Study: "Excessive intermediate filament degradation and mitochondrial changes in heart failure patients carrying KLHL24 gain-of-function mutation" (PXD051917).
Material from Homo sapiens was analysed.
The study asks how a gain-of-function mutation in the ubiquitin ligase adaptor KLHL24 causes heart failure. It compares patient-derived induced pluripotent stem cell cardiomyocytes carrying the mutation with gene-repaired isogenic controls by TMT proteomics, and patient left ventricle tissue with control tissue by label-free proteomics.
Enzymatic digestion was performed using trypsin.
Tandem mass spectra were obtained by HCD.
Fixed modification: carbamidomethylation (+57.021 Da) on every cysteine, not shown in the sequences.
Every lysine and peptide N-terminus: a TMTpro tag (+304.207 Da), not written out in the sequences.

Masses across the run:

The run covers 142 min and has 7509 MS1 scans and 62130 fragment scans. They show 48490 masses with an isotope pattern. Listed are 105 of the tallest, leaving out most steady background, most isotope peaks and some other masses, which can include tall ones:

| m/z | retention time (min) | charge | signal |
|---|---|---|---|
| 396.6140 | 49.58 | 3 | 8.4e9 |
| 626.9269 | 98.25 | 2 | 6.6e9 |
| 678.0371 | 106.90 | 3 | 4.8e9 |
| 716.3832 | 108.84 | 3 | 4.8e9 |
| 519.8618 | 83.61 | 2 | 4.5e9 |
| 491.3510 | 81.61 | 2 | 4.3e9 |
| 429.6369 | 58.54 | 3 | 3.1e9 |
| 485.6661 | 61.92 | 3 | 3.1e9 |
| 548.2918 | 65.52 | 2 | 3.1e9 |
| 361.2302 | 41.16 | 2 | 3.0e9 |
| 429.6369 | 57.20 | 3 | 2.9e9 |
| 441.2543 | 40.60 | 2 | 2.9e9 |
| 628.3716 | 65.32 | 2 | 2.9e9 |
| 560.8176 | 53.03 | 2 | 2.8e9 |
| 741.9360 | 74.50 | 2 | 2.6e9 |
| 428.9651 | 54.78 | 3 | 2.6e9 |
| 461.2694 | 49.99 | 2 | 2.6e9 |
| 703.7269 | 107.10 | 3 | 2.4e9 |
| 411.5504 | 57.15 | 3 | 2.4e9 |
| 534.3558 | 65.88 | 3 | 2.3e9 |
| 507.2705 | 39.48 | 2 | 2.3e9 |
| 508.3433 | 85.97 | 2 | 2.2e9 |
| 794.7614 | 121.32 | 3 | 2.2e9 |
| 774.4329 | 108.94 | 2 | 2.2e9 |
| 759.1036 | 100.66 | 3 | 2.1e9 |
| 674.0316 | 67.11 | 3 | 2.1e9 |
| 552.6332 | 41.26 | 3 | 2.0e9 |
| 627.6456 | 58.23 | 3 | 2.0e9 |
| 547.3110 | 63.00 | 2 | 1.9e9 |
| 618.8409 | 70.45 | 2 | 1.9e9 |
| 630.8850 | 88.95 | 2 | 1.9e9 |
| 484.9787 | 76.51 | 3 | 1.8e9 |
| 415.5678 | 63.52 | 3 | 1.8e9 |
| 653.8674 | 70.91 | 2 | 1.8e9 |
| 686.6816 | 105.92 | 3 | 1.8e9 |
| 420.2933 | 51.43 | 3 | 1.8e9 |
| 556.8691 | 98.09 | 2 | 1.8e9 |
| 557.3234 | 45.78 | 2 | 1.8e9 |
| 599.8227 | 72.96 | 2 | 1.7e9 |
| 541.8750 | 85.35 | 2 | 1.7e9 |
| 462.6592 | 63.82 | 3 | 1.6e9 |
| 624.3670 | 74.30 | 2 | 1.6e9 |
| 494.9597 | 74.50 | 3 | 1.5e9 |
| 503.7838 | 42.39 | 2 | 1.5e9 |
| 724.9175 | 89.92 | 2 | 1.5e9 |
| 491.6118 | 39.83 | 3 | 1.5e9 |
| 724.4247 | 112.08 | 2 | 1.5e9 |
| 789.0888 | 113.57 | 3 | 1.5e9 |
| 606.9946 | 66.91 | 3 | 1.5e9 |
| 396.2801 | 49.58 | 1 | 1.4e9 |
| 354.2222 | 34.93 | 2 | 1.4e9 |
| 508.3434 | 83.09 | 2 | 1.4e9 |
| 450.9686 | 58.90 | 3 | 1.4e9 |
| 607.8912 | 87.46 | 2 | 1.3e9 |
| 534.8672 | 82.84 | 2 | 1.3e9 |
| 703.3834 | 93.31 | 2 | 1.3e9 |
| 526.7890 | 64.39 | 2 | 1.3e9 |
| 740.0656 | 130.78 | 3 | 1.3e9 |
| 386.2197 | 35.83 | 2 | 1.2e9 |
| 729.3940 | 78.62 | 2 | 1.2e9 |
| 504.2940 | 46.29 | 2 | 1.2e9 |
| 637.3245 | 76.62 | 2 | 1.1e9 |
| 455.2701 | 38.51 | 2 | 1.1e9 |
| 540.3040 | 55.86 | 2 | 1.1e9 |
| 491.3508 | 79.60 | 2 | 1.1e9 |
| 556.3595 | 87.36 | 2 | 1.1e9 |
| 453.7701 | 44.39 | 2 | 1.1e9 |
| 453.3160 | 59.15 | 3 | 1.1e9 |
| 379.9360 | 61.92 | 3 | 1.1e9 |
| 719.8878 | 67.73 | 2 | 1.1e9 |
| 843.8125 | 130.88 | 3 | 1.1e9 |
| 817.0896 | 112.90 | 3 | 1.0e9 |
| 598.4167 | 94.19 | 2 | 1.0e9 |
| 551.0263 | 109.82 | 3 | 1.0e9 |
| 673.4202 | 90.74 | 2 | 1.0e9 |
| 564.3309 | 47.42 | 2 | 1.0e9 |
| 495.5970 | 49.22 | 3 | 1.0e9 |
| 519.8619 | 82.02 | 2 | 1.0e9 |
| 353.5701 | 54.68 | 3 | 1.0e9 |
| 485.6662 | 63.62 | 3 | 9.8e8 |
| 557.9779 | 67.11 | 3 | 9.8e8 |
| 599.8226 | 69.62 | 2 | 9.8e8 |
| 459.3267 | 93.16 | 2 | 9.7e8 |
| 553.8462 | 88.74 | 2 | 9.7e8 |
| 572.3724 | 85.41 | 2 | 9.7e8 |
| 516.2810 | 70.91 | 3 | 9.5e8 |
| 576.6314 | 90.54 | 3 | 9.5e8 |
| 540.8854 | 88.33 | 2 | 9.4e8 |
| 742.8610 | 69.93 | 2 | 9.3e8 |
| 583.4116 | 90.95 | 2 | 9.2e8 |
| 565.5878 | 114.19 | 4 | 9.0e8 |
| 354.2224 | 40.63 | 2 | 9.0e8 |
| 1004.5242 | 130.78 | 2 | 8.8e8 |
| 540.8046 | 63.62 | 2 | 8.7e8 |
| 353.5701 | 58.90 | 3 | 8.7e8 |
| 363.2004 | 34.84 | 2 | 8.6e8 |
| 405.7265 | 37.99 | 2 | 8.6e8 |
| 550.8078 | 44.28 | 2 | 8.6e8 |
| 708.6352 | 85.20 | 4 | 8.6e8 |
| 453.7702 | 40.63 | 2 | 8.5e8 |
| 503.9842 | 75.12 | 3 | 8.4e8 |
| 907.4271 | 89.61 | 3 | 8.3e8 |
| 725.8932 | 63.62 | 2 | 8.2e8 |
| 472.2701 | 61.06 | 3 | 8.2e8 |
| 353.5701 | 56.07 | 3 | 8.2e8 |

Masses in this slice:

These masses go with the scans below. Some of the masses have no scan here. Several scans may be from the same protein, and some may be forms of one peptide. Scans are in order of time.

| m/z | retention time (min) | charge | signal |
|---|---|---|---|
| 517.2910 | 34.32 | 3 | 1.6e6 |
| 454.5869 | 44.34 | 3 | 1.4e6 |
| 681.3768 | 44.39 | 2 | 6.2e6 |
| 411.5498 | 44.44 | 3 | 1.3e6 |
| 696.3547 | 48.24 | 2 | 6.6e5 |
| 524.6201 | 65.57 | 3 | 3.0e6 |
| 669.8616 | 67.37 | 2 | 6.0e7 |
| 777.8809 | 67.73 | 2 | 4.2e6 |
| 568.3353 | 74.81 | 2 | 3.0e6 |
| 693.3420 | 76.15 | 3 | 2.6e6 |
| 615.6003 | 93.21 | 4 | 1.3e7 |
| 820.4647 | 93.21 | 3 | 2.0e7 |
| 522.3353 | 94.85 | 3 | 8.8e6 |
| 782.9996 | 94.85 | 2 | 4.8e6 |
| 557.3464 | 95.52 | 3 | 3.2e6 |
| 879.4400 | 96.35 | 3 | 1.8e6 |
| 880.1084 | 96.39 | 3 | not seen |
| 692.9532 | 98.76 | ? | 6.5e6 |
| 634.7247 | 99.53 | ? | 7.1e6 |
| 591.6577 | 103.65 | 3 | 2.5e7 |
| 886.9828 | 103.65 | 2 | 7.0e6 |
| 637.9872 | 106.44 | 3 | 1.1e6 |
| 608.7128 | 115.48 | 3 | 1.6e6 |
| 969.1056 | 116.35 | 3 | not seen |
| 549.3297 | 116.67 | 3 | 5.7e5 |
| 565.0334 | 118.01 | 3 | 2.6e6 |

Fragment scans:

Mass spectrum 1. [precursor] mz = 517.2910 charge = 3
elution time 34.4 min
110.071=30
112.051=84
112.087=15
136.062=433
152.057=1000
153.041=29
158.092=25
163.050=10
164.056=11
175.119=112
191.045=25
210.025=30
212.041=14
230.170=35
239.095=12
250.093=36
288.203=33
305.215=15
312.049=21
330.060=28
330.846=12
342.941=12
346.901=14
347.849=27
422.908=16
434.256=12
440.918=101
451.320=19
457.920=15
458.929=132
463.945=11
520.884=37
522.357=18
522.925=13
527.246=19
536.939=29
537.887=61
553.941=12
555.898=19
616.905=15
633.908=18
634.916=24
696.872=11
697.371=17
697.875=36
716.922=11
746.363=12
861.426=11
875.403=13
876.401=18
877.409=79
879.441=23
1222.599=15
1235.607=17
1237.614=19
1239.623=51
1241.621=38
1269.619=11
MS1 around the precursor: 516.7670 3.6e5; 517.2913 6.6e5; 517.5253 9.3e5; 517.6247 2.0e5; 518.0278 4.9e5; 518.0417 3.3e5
Likeliest peptide: ENEEHKR
Estimated probability: 85%
Annotation: 175.119 -> y1; 110.071 -> immonium H; 158.092 -> y1-NH3; 305.215 -> tag ion; 112.087 -> immonium R-NH3; 434.256 -> b1

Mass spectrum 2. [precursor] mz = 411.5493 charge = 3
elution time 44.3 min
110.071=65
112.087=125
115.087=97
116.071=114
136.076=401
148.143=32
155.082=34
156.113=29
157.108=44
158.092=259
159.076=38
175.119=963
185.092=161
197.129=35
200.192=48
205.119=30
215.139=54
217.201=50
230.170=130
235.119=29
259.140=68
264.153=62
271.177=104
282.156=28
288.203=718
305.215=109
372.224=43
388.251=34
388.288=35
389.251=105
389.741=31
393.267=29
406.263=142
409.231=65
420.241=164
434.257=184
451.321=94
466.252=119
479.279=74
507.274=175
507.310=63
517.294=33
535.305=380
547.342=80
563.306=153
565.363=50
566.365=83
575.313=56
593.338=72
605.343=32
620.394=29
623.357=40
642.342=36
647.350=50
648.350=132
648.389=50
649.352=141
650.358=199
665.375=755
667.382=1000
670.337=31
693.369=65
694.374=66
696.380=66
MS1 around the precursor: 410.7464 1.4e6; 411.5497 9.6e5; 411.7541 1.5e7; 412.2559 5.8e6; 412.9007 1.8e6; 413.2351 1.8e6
Likeliest peptide: DSYPGPHR
Estimated probability: 99%
Annotation: 175.119 -> y1; 136.076 -> immonium Y; 158.092 -> y1-NH3; 507.274 -> b2; 420.241 -> b1; 563.306 -> y5; 112.087 -> immonium R-NH3; 466.252 -> y4; 305.215 -> tag ion; 479.279 -> a2; 409.231 -> y3; 110.071 -> immonium H; 157.108 -> y1-H2O; 642.342 -> a3; 670.337 -> b3; 205.119 -> y3²⁺; 282.156 -> y5²⁺

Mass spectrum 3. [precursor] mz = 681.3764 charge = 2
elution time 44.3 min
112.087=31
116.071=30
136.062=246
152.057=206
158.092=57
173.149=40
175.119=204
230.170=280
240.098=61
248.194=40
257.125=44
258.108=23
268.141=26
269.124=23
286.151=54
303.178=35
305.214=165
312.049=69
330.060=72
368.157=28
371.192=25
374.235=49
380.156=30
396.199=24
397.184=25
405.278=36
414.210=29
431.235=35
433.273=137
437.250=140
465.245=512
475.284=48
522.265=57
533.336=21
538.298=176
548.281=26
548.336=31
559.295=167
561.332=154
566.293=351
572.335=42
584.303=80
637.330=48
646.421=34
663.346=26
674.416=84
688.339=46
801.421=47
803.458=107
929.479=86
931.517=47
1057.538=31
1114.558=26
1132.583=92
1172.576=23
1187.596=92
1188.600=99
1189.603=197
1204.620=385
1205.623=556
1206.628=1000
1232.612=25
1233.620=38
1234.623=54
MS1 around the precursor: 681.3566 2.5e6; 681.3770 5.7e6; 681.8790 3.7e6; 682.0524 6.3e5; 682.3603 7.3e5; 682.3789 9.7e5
Likeliest peptide: QQLEQQQR
Estimated probability: 99%
Annotation: 465.245 -> y7²⁺; 175.119 -> y1; 559.295 -> y4; 305.214 -> tag ion; 561.332 -> b2; 433.273 -> b1; 803.458 -> b4; 929.479 -> y7; 674.416 -> b3; 158.092 -> y1-NH3; 286.151 -> y2-NH3; 801.421 -> y6; 931.517 -> b5; 688.339 -> y5; 405.278 -> a1; 303.178 -> y2; 431.235 -> y3; 646.421 -> a3; 112.087 -> immonium R-NH3; 414.210 -> y3-NH3; 371.192 -> QLE internal; 533.336 -> a2

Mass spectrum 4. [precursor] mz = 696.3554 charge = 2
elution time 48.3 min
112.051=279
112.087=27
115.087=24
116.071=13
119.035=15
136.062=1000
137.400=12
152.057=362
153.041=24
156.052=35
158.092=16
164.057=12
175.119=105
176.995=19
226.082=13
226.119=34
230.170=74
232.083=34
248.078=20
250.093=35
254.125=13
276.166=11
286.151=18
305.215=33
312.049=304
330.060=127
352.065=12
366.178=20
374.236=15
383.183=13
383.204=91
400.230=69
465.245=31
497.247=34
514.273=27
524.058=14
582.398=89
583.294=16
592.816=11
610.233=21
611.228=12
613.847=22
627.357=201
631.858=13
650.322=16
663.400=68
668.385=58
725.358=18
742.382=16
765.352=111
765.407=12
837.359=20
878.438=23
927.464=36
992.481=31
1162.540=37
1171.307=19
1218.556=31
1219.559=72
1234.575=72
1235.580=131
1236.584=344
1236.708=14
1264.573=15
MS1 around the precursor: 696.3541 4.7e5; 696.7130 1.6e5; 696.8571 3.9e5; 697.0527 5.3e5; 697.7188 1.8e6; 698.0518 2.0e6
Likeliest peptide: CGQDINPQR
Estimated probability: 99%
Annotation: 627.357 -> y5; 765.352 -> b4; 175.119 -> y1; 383.204 -> y3-NH3; 400.230 -> y3; 927.464 -> y8; 497.247 -> y4-NH3; 305.215 -> tag ion; 465.245 -> b1; 992.481 -> b6; 514.273 -> y4; 112.087 -> immonium R-NH3; 878.438 -> b5; 725.358 -> y6-NH3; 286.151 -> y2-NH3; 158.092 -> y1-NH3; 650.322 -> b3; 742.382 -> y6

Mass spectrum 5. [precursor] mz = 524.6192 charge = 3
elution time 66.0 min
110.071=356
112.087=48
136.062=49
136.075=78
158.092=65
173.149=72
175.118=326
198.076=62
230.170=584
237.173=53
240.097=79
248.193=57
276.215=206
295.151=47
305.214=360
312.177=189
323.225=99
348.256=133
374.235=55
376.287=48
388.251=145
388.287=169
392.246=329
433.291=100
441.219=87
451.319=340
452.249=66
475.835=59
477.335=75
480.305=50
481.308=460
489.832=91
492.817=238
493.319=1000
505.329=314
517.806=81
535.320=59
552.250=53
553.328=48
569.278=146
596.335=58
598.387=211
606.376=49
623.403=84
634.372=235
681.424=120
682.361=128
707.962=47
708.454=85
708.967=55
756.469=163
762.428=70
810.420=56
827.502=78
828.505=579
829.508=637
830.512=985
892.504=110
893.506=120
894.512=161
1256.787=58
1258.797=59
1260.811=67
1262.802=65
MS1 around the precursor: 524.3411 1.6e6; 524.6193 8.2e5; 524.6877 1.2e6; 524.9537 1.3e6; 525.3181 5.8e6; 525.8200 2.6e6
Likeliest peptide: SLEQQLQEHR
Estimated probability: 99%
Annotation: 305.214 -> tag ion; 110.071 -> immonium H; 392.246 -> b1; 175.118 -> y1; 505.329 -> b2; 634.372 -> b3; 312.177 -> y2; 569.278 -> y4; 682.361 -> y5; 441.219 -> y3; 477.335 -> a2; 762.428 -> b4; 158.092 -> y1-NH3; 810.420 -> y6; 552.250 -> y4-NH3; 606.376 -> a3; 112.087 -> immonium R-NH3; 295.151 -> y2-NH3

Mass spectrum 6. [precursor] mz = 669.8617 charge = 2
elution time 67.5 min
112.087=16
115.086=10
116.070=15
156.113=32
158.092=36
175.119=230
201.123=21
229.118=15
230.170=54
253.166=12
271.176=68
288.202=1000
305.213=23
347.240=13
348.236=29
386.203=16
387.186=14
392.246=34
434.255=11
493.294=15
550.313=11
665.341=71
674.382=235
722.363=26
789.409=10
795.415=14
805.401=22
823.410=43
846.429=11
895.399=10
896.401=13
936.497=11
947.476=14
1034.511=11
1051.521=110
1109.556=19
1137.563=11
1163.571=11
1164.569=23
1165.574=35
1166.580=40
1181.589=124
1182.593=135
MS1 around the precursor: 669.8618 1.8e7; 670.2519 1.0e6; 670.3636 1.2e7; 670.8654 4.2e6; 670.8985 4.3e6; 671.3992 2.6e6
Likeliest peptide: STGDGTLDIR
Estimated probability: 99%
Annotation: 288.202 -> y2; 674.382 -> y6; 175.119 -> y1; 1051.521 -> b8; 665.341 -> b4; 271.176 -> y2-NH3; 823.410 -> b6; 158.092 -> y1-NH3; 392.246 -> b1; 722.363 -> b5; 305.213 -> tag ion; 805.401 -> b6-H2O; 201.123 -> LD-CO internal; 386.203 -> y3-NH3; 112.087 -> immonium R-NH3; 493.294 -> b2; 229.118 -> LD internal; 387.186 -> DGTL internal; 795.415 -> a6; 947.476 -> y9; 936.497 -> b7; 846.429 -> y8; 550.313 -> b3; 789.409 -> y7

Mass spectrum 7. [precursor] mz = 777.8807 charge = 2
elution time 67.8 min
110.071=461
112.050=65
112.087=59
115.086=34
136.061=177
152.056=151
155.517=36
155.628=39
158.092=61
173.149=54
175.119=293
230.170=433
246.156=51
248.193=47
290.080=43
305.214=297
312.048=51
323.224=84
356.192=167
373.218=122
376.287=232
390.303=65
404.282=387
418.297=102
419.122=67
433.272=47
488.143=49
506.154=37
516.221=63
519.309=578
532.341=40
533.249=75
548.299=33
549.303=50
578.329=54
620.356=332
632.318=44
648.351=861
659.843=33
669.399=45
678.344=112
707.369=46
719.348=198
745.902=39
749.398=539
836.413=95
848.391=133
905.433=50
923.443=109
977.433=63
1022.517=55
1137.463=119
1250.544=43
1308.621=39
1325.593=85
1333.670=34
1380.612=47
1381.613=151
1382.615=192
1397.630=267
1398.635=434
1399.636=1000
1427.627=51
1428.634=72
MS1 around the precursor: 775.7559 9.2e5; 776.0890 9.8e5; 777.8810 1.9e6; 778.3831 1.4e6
Likeliest peptide: LCEESVCPTR
Estimated probability: 99%
Annotation: 305.214 -> tag ion; 175.119 -> y1; 719.348 -> y6; 356.192 -> y3-NH3; 848.391 -> y7; 373.218 -> y3; 1137.463 -> y9; 923.443 -> b5; 418.297 -> b1; 836.413 -> b4; 533.249 -> y4; 390.303 -> a1; 516.221 -> y4-NH3; 977.433 -> y8; 158.092 -> y1-NH3; 112.087 -> immonium R-NH3; 1022.517 -> b6; 578.329 -> b2; 905.433 -> b5-H2O; 707.369 -> b3; 632.318 -> y5

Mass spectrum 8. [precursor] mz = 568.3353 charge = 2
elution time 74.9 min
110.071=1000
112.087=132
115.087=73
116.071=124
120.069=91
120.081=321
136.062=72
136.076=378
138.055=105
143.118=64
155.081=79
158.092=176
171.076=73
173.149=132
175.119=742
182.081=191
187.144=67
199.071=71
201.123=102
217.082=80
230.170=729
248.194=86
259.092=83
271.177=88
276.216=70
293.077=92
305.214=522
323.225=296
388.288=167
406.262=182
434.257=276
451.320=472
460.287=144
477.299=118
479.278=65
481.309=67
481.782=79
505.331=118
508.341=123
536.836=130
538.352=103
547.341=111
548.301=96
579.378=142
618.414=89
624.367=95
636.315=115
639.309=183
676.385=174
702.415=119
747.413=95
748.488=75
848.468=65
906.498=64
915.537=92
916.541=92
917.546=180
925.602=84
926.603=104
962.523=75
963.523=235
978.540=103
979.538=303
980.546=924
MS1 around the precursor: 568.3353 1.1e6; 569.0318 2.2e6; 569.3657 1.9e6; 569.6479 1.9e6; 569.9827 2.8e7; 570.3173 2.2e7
Likeliest peptide: ELEATLR
Estimated probability: 95%
Annotation: 175.119 -> y1; 305.214 -> tag ion; 434.257 -> b1; 406.262 -> a1; 158.092 -> y1-NH3; 676.385 -> b3; 460.287 -> y4; 112.087 -> immonium R-NH3; 702.415 -> y6; 547.341 -> b2; 271.177 -> y2-NH3; 848.468 -> b5

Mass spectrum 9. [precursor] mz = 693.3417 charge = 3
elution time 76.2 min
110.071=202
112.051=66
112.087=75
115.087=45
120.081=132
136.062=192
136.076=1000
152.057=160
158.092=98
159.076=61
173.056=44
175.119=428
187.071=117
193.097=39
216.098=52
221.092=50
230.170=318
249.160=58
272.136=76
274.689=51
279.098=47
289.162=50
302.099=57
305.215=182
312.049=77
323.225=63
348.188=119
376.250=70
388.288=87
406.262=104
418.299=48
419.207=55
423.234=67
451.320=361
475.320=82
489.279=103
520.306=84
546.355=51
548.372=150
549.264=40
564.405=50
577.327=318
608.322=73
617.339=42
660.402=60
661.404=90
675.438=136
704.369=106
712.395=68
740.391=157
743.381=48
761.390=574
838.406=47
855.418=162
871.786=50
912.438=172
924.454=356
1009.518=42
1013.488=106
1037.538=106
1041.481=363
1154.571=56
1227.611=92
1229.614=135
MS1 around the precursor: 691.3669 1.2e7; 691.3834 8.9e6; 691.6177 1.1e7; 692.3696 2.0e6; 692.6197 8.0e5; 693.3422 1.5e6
Likeliest peptide: TNGYDGELYGSQSLNR
Estimated probability: 99%
Annotation: 136.076 -> immonium Y; 761.390 -> y7; 175.119 -> y1; 1041.481 -> b7; 924.454 -> y8; 577.327 -> b3; 305.215 -> tag ion; 912.438 -> b6; 855.418 -> b5; 740.391 -> b4; 187.071 -> GE internal; 1037.538 -> y9; 1013.488 -> a7; 704.369 -> y6; 406.262 -> b1; 489.279 -> y4; 158.092 -> y1-NH3; 520.306 -> b2; 272.136 -> y2-NH3; 112.087 -> immonium R-NH3; 712.395 -> a4; 159.076 -> GE-CO internal; 302.099 -> DGE internal; 1154.571 -> b8; 216.098 -> SQ internal; 289.162 -> y2; 221.092 -> GY internal; 743.381 -> y7-H2O; 279.098 -> YD internal; 173.056 -> DG internal; 617.339 -> y5; 193.097 -> GY-CO internal

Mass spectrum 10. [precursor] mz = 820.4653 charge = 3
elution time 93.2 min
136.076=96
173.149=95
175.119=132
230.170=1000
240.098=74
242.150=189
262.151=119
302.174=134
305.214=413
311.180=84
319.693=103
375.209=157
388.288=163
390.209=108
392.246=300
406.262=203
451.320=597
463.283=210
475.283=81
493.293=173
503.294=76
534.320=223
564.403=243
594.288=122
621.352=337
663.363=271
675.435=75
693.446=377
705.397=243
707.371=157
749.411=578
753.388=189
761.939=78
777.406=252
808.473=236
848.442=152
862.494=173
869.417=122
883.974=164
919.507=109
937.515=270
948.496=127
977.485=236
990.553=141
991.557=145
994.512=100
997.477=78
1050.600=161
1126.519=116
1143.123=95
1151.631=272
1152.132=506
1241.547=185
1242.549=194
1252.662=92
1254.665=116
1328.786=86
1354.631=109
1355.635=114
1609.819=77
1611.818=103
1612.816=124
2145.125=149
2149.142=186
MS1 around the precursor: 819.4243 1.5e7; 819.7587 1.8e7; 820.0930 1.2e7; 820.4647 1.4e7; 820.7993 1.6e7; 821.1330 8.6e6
Likeliest peptide: SAAENAEKIEDELK
Estimated probability: 99%
Annotation: 451.320 -> y1; 305.214 -> tag ion; 693.446 -> y3; 392.246 -> b1; 663.363 -> b4; 937.515 -> y5; 777.406 -> b5; 705.397 -> b8²⁺; 564.403 -> y2; 808.473 -> y4; 977.485 -> b7; 534.320 -> b3; 463.283 -> b2; 883.974 -> b11²⁺; 1050.600 -> y6; 848.442 -> b6; 948.496 -> b12²⁺; 919.507 -> y5-H2O; 761.939 -> b9²⁺; 675.435 -> y3-H2O
Likely co-fragmented peptide: TSQQLQLIDEQDSYIQSR (3+, m/z 819.42): 175.119 -> y1; 262.151 -> y2; 390.209 -> y3; 493.293 -> b2; 503.294 -> y4; 621.352 -> b3; 749.411 -> b4; 753.388 -> y6; 862.494 -> b5; 990.553 -> b6

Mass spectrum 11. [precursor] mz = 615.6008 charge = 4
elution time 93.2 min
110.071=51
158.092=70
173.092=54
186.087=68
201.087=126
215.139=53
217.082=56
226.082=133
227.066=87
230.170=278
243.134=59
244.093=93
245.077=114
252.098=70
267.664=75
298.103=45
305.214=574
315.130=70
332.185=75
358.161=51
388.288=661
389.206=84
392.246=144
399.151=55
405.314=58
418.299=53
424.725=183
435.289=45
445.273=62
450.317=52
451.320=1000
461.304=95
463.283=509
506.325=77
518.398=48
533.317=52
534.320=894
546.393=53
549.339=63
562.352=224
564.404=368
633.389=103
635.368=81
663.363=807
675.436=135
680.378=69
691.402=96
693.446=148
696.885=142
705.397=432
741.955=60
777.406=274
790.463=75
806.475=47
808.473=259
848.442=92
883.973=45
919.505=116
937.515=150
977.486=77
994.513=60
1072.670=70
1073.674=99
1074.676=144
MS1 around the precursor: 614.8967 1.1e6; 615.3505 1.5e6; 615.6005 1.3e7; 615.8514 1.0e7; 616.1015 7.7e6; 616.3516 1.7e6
The same neutral mass as scan 10, at another charge and at about the same time. Recurring here: that scan's b7, b8²⁺, b11²⁺, y1, y2, y3, y4 and y5.
Likeliest peptide: SAAENAEKIEDELK
Estimated probability: 99%
Annotation: 451.320 -> y1; 534.320 -> b3; 663.363 -> b4; 305.214 -> tag ion; 463.283 -> b2; 705.397 -> b8²⁺; 564.404 -> y2; 777.406 -> b5; 808.473 -> y4; 562.352 -> EK internal; 937.515 -> y5; 693.446 -> y3; 392.246 -> b1; 696.885 -> b8-NH3²⁺; 675.436 -> y3-H2O; 226.082 -> EN-H2O internal; 201.087 -> AE internal; 919.505 -> y5-H2O; 245.077 -> ED internal; 633.389 -> AEK internal; 244.093 -> EN internal; 848.442 -> b6; 227.066 -> ED-H2O internal; 635.368 -> a4; 977.486 -> b7; 506.325 -> a3; 790.463 -> y4-H2O; 158.092 -> NA-CO internal; 315.130 -> AEN internal; 186.087 -> NA internal; 445.273 -> b2-H2O; 741.955 -> y7²⁺; 243.134 -> IE internal; 217.082 -> ED-CO internal; 173.092 -> AE-CO internal; 215.139 -> IE-CO internal; 546.393 -> y2-H2O; 358.161 -> IED internal; 806.475 -> y8²⁺; 883.973 -> b11²⁺; 435.289 -> a2

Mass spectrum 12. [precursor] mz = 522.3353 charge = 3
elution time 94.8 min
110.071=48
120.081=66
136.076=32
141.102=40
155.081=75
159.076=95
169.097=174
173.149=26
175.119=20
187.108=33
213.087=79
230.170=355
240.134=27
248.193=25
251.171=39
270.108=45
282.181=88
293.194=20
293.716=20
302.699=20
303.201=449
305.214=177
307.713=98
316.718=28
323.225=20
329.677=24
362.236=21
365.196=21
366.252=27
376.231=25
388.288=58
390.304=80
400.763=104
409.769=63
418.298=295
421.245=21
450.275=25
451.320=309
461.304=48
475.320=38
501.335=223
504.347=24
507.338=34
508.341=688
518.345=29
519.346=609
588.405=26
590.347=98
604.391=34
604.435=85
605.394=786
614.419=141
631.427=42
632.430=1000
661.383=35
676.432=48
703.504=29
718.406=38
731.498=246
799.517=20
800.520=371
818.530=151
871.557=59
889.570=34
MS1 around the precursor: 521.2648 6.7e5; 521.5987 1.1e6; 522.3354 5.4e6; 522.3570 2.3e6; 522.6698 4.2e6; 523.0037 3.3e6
Likeliest peptide: ITLVSAAPGK
Estimated probability: 99%
Annotation: 632.430 -> b3; 605.394 -> y3; 508.341 -> y2; 519.346 -> b2; 303.201 -> y3²⁺; 800.520 -> b5-H2O; 451.320 -> y1; 418.298 -> b1; 731.498 -> b4; 501.335 -> b2-H2O; 305.214 -> tag ion; 169.097 -> AP internal; 818.530 -> b5; 614.419 -> b3-H2O; 159.076 -> SA internal; 604.435 -> a3; 390.304 -> a1; 155.081 -> PG internal; 871.557 -> b6-H2O; 676.432 -> y4; 141.102 -> AP-CO internal; 889.570 -> b6; 187.108 -> VS internal; 703.504 -> a4; 240.134 -> AAP internal

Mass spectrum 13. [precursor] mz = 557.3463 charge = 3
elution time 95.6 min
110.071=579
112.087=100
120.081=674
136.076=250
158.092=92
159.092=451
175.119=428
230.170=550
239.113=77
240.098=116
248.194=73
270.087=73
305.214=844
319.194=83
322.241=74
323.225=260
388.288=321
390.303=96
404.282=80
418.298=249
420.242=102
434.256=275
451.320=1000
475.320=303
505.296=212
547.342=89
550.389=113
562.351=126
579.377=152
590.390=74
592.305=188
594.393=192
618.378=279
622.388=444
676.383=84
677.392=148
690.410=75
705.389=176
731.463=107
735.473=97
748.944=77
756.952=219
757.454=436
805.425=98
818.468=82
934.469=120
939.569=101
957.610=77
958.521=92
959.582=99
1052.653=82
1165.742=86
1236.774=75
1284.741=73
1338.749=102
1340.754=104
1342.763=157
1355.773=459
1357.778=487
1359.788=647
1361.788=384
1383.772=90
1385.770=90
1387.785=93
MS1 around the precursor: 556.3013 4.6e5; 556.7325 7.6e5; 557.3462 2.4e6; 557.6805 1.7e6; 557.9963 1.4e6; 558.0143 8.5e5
Likeliest peptide: EALINAFKR
Estimated probability: 99%
Annotation: 305.214 -> tag ion; 120.081 -> immonium F; 175.119 -> y1; 618.378 -> b3; 434.256 -> b1; 505.296 -> b2; 731.463 -> b4; 939.569 -> y5; 112.087 -> immonium R-NH3; 158.092 -> y1-NH3; 1165.742 -> y7; 1052.653 -> y6; 1236.774 -> y8

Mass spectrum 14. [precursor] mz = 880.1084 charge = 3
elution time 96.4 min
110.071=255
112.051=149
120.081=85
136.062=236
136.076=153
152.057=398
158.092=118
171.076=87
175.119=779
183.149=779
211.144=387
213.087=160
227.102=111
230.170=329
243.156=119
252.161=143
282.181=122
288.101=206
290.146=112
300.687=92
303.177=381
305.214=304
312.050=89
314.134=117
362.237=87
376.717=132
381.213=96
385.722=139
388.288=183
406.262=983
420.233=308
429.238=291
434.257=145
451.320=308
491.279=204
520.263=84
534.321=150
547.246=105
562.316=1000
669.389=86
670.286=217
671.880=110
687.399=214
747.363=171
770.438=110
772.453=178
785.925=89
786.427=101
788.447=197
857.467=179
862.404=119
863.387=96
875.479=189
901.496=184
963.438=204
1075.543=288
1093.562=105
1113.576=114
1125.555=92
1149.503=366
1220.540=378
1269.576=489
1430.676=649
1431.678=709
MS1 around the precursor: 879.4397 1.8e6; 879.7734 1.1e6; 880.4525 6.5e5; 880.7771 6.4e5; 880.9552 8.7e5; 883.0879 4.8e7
Likeliest peptide: TPPSTSMSIPIAGESESLQEDR at M+2
Estimated probability: 99%
Annotation: 406.262 -> b1; 175.119 -> y1; 1431.678 -> y13 iso1; 1430.676 -> y13; 1220.540 -> y11; 1149.503 -> y10; 305.214 -> tag ion; 1075.543 -> b8-H2O; 687.399 -> b4; 963.438 -> y8; 788.447 -> b5; 875.479 -> b6; 857.467 -> b6-H2O; 747.363 -> y6; 282.181 -> PIA internal; 158.092 -> y1-NH3; 290.146 -> y2; 770.438 -> b5-H2O; 1093.562 -> b8; 547.246 -> y4; 669.389 -> b4-H2O

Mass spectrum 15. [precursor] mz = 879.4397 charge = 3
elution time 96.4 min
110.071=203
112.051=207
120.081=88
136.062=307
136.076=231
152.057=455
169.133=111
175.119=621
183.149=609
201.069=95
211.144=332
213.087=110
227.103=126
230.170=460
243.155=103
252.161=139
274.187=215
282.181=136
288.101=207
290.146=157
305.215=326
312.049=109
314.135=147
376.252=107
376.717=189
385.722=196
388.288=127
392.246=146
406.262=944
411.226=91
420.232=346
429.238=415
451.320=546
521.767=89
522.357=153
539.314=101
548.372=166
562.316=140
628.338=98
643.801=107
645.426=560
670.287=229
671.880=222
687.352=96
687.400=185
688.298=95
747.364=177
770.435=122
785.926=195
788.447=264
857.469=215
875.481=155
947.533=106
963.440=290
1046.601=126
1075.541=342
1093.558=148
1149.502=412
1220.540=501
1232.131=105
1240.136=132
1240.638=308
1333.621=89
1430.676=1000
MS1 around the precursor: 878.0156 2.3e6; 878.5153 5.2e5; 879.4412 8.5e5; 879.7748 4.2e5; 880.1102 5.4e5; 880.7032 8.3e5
Likeliest peptide: TPPSTSMSIPIAGESESLQEDR
Estimated probability: 99%
Annotation: 1430.676 -> y13; 406.262 -> b1; 175.119 -> y1; 1220.540 -> y11; 1149.502 -> y10; 1075.541 -> b8-H2O; 305.215 -> tag ion; 963.440 -> y8; 788.447 -> b5; 857.469 -> b6-H2O; 687.400 -> b4; 747.364 -> y6; 290.146 -> y2; 875.481 -> b6; 1093.558 -> b8; 282.181 -> PIA internal; 770.435 -> b5-H2O; 1333.621 -> y12

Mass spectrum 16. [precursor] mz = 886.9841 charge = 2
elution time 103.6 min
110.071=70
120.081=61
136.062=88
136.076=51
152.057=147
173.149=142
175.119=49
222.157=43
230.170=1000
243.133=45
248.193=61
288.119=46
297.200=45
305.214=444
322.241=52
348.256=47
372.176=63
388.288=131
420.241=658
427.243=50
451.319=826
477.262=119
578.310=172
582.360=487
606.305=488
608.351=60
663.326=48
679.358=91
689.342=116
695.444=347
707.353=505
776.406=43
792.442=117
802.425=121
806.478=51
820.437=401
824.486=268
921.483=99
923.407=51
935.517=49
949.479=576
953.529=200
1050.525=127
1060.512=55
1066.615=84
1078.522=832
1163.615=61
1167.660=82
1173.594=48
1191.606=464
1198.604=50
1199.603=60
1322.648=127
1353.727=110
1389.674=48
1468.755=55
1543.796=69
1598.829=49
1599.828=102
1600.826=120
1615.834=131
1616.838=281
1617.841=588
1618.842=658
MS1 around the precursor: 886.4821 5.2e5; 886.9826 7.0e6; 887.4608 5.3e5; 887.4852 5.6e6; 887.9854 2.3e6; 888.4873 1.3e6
Likeliest peptide: DGETLEELMK
Estimated probability: 99%
Annotation: 1078.522 -> b7; 451.319 -> y1; 420.241 -> b1; 949.479 -> b6; 707.353 -> b4; 606.305 -> b3; 582.360 -> y2; 1191.606 -> b8; 305.214 -> tag ion; 820.437 -> b5; 695.444 -> y3; 824.486 -> y4; 953.529 -> y5; 578.310 -> a3; 1322.648 -> b9; 1050.525 -> a7; 802.425 -> b5-H2O; 477.262 -> b2; 792.442 -> a5; 689.342 -> b4-H2O; 1353.727 -> y9; 921.483 -> a6; 679.358 -> a4; 1066.615 -> y6; 1167.660 -> y7; 372.176 -> LEE internal; 1163.615 -> a8; 1060.512 -> b7-H2O; 806.478 -> y4-H2O; 935.517 -> y5-H2O; 1173.594 -> b8-H2O; 288.119 -> GET internal; 243.133 -> LE internal

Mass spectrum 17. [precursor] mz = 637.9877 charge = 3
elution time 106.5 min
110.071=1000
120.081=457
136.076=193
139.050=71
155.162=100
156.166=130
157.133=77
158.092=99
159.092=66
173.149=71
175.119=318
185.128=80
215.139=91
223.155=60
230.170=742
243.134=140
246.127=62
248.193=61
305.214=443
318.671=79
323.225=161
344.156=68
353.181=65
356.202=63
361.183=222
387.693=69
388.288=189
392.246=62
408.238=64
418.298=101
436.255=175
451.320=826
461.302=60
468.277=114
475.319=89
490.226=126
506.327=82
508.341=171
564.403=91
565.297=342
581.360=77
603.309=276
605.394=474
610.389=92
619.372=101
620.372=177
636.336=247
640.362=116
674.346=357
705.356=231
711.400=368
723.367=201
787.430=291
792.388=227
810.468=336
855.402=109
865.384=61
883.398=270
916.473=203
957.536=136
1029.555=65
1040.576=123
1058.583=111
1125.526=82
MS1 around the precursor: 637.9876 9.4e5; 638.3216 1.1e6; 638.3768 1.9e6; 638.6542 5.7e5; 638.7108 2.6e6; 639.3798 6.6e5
Likeliest peptide: MEASCLELALEGER
Estimated probability: 99%
Annotation: 305.214 -> tag ion; 674.346 -> y6; 565.297 -> b2; 175.119 -> y1; 787.430 -> y7; 603.309 -> y5; 883.398 -> b5; 636.336 -> b3; 705.356 -> b4-H2O; 361.183 -> y3; 916.473 -> y8; 723.367 -> b4; 436.255 -> b1; 490.226 -> y4; 855.402 -> a5; 158.092 -> y1-NH3; 1125.526 -> b7; 344.156 -> y3-NH3; 1029.555 -> y9; 865.384 -> b5-H2O
Likely co-fragmented peptide: STFAVFTHLPGK (3+, m/z 638.38): 451.320 -> y1; 508.341 -> y2; 605.394 -> y3; 640.362 -> b3; 711.400 -> b4; 810.468 -> b5; 957.536 -> b6; 1058.583 -> b7

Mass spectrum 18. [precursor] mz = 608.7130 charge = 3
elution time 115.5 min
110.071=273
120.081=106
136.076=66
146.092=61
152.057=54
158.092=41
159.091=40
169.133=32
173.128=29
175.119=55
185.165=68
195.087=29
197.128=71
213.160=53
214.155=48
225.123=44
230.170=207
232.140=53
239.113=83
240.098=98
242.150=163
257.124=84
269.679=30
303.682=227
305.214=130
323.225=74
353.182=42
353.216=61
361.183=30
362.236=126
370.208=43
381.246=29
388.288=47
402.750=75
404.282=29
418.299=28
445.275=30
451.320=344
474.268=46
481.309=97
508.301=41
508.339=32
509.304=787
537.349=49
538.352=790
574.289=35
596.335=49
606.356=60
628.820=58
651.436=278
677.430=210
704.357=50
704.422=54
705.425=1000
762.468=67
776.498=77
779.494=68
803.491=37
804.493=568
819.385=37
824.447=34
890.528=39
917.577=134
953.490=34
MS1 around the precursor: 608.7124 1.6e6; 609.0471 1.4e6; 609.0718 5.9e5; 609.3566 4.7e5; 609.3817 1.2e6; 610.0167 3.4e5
Likeliest peptide: GFPVVLQQISK
Estimated probability: 99%
Annotation: 705.425 -> b4; 538.352 -> y2; 509.304 -> b2; 804.493 -> b5; 451.320 -> y1; 651.436 -> y3; 677.430 -> a4; 242.150 -> LQ internal; 917.577 -> b6; 305.214 -> tag ion; 362.236 -> b1; 120.081 -> immonium F; 481.309 -> a2; 257.124 -> QQ internal; 776.498 -> a5; 197.128 -> PV internal; 185.165 -> VL-CO internal; 779.494 -> y4; 762.468 -> y4-NH3; 606.356 -> b3; 213.160 -> VL internal; 214.155 -> LQ-CO internal; 370.208 -> LQQ internal; 890.528 -> y5-NH3; 169.133 -> PV-CO internal; 445.275 -> y5-H2O²⁺; 269.679 -> y2²⁺; 381.246 -> y4-H2O²⁺

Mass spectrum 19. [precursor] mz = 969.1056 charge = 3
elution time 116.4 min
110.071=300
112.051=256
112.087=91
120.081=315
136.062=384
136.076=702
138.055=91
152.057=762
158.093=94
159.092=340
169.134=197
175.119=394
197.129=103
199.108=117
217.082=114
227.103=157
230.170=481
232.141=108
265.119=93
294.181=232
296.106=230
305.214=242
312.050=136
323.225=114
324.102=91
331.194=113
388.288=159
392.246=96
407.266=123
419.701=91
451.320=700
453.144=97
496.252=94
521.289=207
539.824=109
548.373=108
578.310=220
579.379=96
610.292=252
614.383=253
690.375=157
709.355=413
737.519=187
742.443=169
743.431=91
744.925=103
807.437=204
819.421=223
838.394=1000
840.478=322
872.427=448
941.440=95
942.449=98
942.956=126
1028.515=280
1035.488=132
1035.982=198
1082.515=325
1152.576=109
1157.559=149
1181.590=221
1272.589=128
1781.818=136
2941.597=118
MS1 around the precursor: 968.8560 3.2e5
Likeliest peptide: TDGMEMLVCYEDEGVYVNTYGR
Estimated probability: 99%
Annotation: 838.394 -> b5; 136.076 -> immonium Y; 872.427 -> y7; 709.355 -> b4; 175.119 -> y1; 1082.515 -> b7; 1028.515 -> y9; 610.292 -> y5; 305.214 -> tag ion; 1181.590 -> b8; 578.310 -> b3; 521.289 -> b2; 1157.559 -> y10; 1272.589 -> y11; 232.141 -> y2; 453.144 -> CYE internal; 158.093 -> y1-NH3; 496.252 -> y4; 112.087 -> immonium R-NH3

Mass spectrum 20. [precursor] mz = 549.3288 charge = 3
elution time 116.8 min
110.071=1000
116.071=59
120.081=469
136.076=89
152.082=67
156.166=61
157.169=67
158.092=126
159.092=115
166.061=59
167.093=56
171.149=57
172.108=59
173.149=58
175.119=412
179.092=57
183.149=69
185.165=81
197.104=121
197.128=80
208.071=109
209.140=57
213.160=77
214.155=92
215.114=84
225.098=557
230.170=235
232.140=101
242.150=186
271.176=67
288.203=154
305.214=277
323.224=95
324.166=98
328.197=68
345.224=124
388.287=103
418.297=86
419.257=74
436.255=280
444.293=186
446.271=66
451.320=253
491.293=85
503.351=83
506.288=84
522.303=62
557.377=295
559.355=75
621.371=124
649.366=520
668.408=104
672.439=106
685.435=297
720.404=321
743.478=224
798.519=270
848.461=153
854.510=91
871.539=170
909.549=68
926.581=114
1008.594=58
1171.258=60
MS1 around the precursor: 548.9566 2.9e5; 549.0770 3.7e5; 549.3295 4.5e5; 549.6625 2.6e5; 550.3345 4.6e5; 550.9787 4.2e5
Likeliest peptide: MNVAQLQLVLGR
Estimated probability: 99%
Annotation: 649.366 -> b3; 175.119 -> y1; 720.404 -> b4; 685.435 -> y6; 557.377 -> y5; 436.255 -> b1; 305.214 -> tag ion; 798.519 -> y7; 444.293 -> y4; 848.461 -> b5; 158.092 -> y1-NH3; 621.371 -> a3; 345.224 -> y3; 926.581 -> y8; 668.408 -> y6-NH3; 232.140 -> y2; 215.114 -> y2-NH3; 328.197 -> y3-NH3; 909.549 -> y8-NH3; 522.303 -> a2

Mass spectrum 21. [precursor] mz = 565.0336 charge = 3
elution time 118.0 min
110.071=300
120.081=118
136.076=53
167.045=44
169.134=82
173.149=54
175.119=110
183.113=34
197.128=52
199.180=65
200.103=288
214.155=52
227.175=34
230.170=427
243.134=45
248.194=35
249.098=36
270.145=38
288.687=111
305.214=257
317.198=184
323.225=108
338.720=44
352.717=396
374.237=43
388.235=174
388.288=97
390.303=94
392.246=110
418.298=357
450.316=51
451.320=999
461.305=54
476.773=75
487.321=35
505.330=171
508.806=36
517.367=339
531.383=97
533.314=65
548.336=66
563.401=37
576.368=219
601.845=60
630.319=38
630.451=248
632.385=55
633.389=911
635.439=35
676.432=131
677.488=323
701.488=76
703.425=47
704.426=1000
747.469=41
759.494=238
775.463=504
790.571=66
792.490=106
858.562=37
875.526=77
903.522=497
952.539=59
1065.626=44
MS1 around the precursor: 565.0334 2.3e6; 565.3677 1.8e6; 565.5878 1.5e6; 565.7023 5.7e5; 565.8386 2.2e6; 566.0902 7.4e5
Likeliest peptide: SLAGAAQILLK
Estimated probability: 99%
Annotation: 704.426 -> b5; 451.320 -> y1; 633.389 -> b4; 775.463 -> b6; 903.522 -> b7; 677.488 -> y3; 200.103 -> AQ internal; 305.214 -> tag ion; 576.368 -> b3; 505.330 -> b2; 676.432 -> a5; 392.246 -> b1; 875.526 -> a7; 790.571 -> y4; 199.180 -> IL-CO internal; 747.469 -> a6; 487.321 -> b2-H2O; 227.175 -> IL internal

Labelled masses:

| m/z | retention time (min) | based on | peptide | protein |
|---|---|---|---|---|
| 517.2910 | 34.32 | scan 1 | ENEEHKR | TNIK |
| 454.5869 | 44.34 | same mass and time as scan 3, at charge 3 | QQLEQQQR | TNIK |
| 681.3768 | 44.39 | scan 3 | QQLEQQQR | TNIK |
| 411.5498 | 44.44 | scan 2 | DSYPGPHR | ZFYVE26 |
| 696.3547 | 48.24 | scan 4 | CGQDINPQR | ZFYVE26 |
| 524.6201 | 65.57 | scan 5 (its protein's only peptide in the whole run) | SLEQQLQEHR | SIK2 (rests on one peptide) |
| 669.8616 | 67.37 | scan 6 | STGDGTLDIR | LRRFIP1 |
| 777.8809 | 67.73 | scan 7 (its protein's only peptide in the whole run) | LCEESVCPTR | COL21A1 (rests on one peptide) |
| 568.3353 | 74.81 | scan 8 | ELEATLR | ZFYVE26 |
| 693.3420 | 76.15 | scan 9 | TNGYDGELYGSQSLNR | LRRFIP1 |
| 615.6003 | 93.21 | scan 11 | SAAENAEKIEDELK | LRRFIP1 |
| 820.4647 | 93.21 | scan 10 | SAAENAEKIEDELK | LRRFIP1 |
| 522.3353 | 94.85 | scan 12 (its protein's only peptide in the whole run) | ITLVSAAPGK | ACOT13 (rests on one peptide) |
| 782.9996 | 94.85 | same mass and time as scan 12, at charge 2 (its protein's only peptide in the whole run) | ITLVSAAPGK | ACOT13 (rests on one peptide) |
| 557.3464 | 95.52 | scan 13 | EALINAFKR | PDP1 |
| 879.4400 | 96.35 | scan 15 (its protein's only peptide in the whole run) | TPPSTSMSIPIAGESESLQEDR | EEIG2 (rests on one peptide) |
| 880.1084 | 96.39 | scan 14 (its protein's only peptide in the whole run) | TPPSTSMSIPIAGESESLQEDR at M+2 | EEIG2 (rests on one peptide) |
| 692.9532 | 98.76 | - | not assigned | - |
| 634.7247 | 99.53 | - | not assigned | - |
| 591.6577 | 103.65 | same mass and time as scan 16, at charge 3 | DGETLEELMK | PLS3 |
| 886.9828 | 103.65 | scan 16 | DGETLEELMK | PLS3 |
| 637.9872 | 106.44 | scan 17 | MEASCLELALEGER | GPSM1 (or a close relative) |
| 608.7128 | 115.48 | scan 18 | GFPVVLQQISK | ZFYVE26 |
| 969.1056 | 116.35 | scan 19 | TDGMEMLVCYEDEGVYVNTYGR | TNIK |
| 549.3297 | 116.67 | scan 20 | MNVAQLQLVLGR | GPSM1 |
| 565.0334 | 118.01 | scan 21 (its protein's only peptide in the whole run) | SLAGAAQILLK | MED17 (rests on one peptide) |

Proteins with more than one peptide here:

- Scans 1, 3 and 19: 3 peptides of TRAF2 and NCK-interacting protein kinase (TNIK, Q9UKE5). These scans cover residues 371-385 and 1249-1270 of its 1360 residues.
- Scans 2, 4, 8 and 18: 4 peptides of Zinc finger FYVE domain-containing protein 26 (ZFYVE26, Q68DK2). These scans cover residues 66-74, 655-662, 1022-1032 and 2134-2140 of its 2539 residues.
- Scans 6, 9, 10 and 11: 3 peptides of Isoform 4 of Leucine-rich repeat flightless-interacting protein 1 (LRRFIP1, Q32MZ4-4). These scans cover residues 129-144, 480-489 and 582-595 of its 640 residues.
- Scans 17 and 20: 2 peptides of G-protein-signaling modulator 1 (GPSM1, Q86YR5). These scans cover residues 24-37 and 373-384 of its 675 residues. 1 of the peptides could also come from a close relative.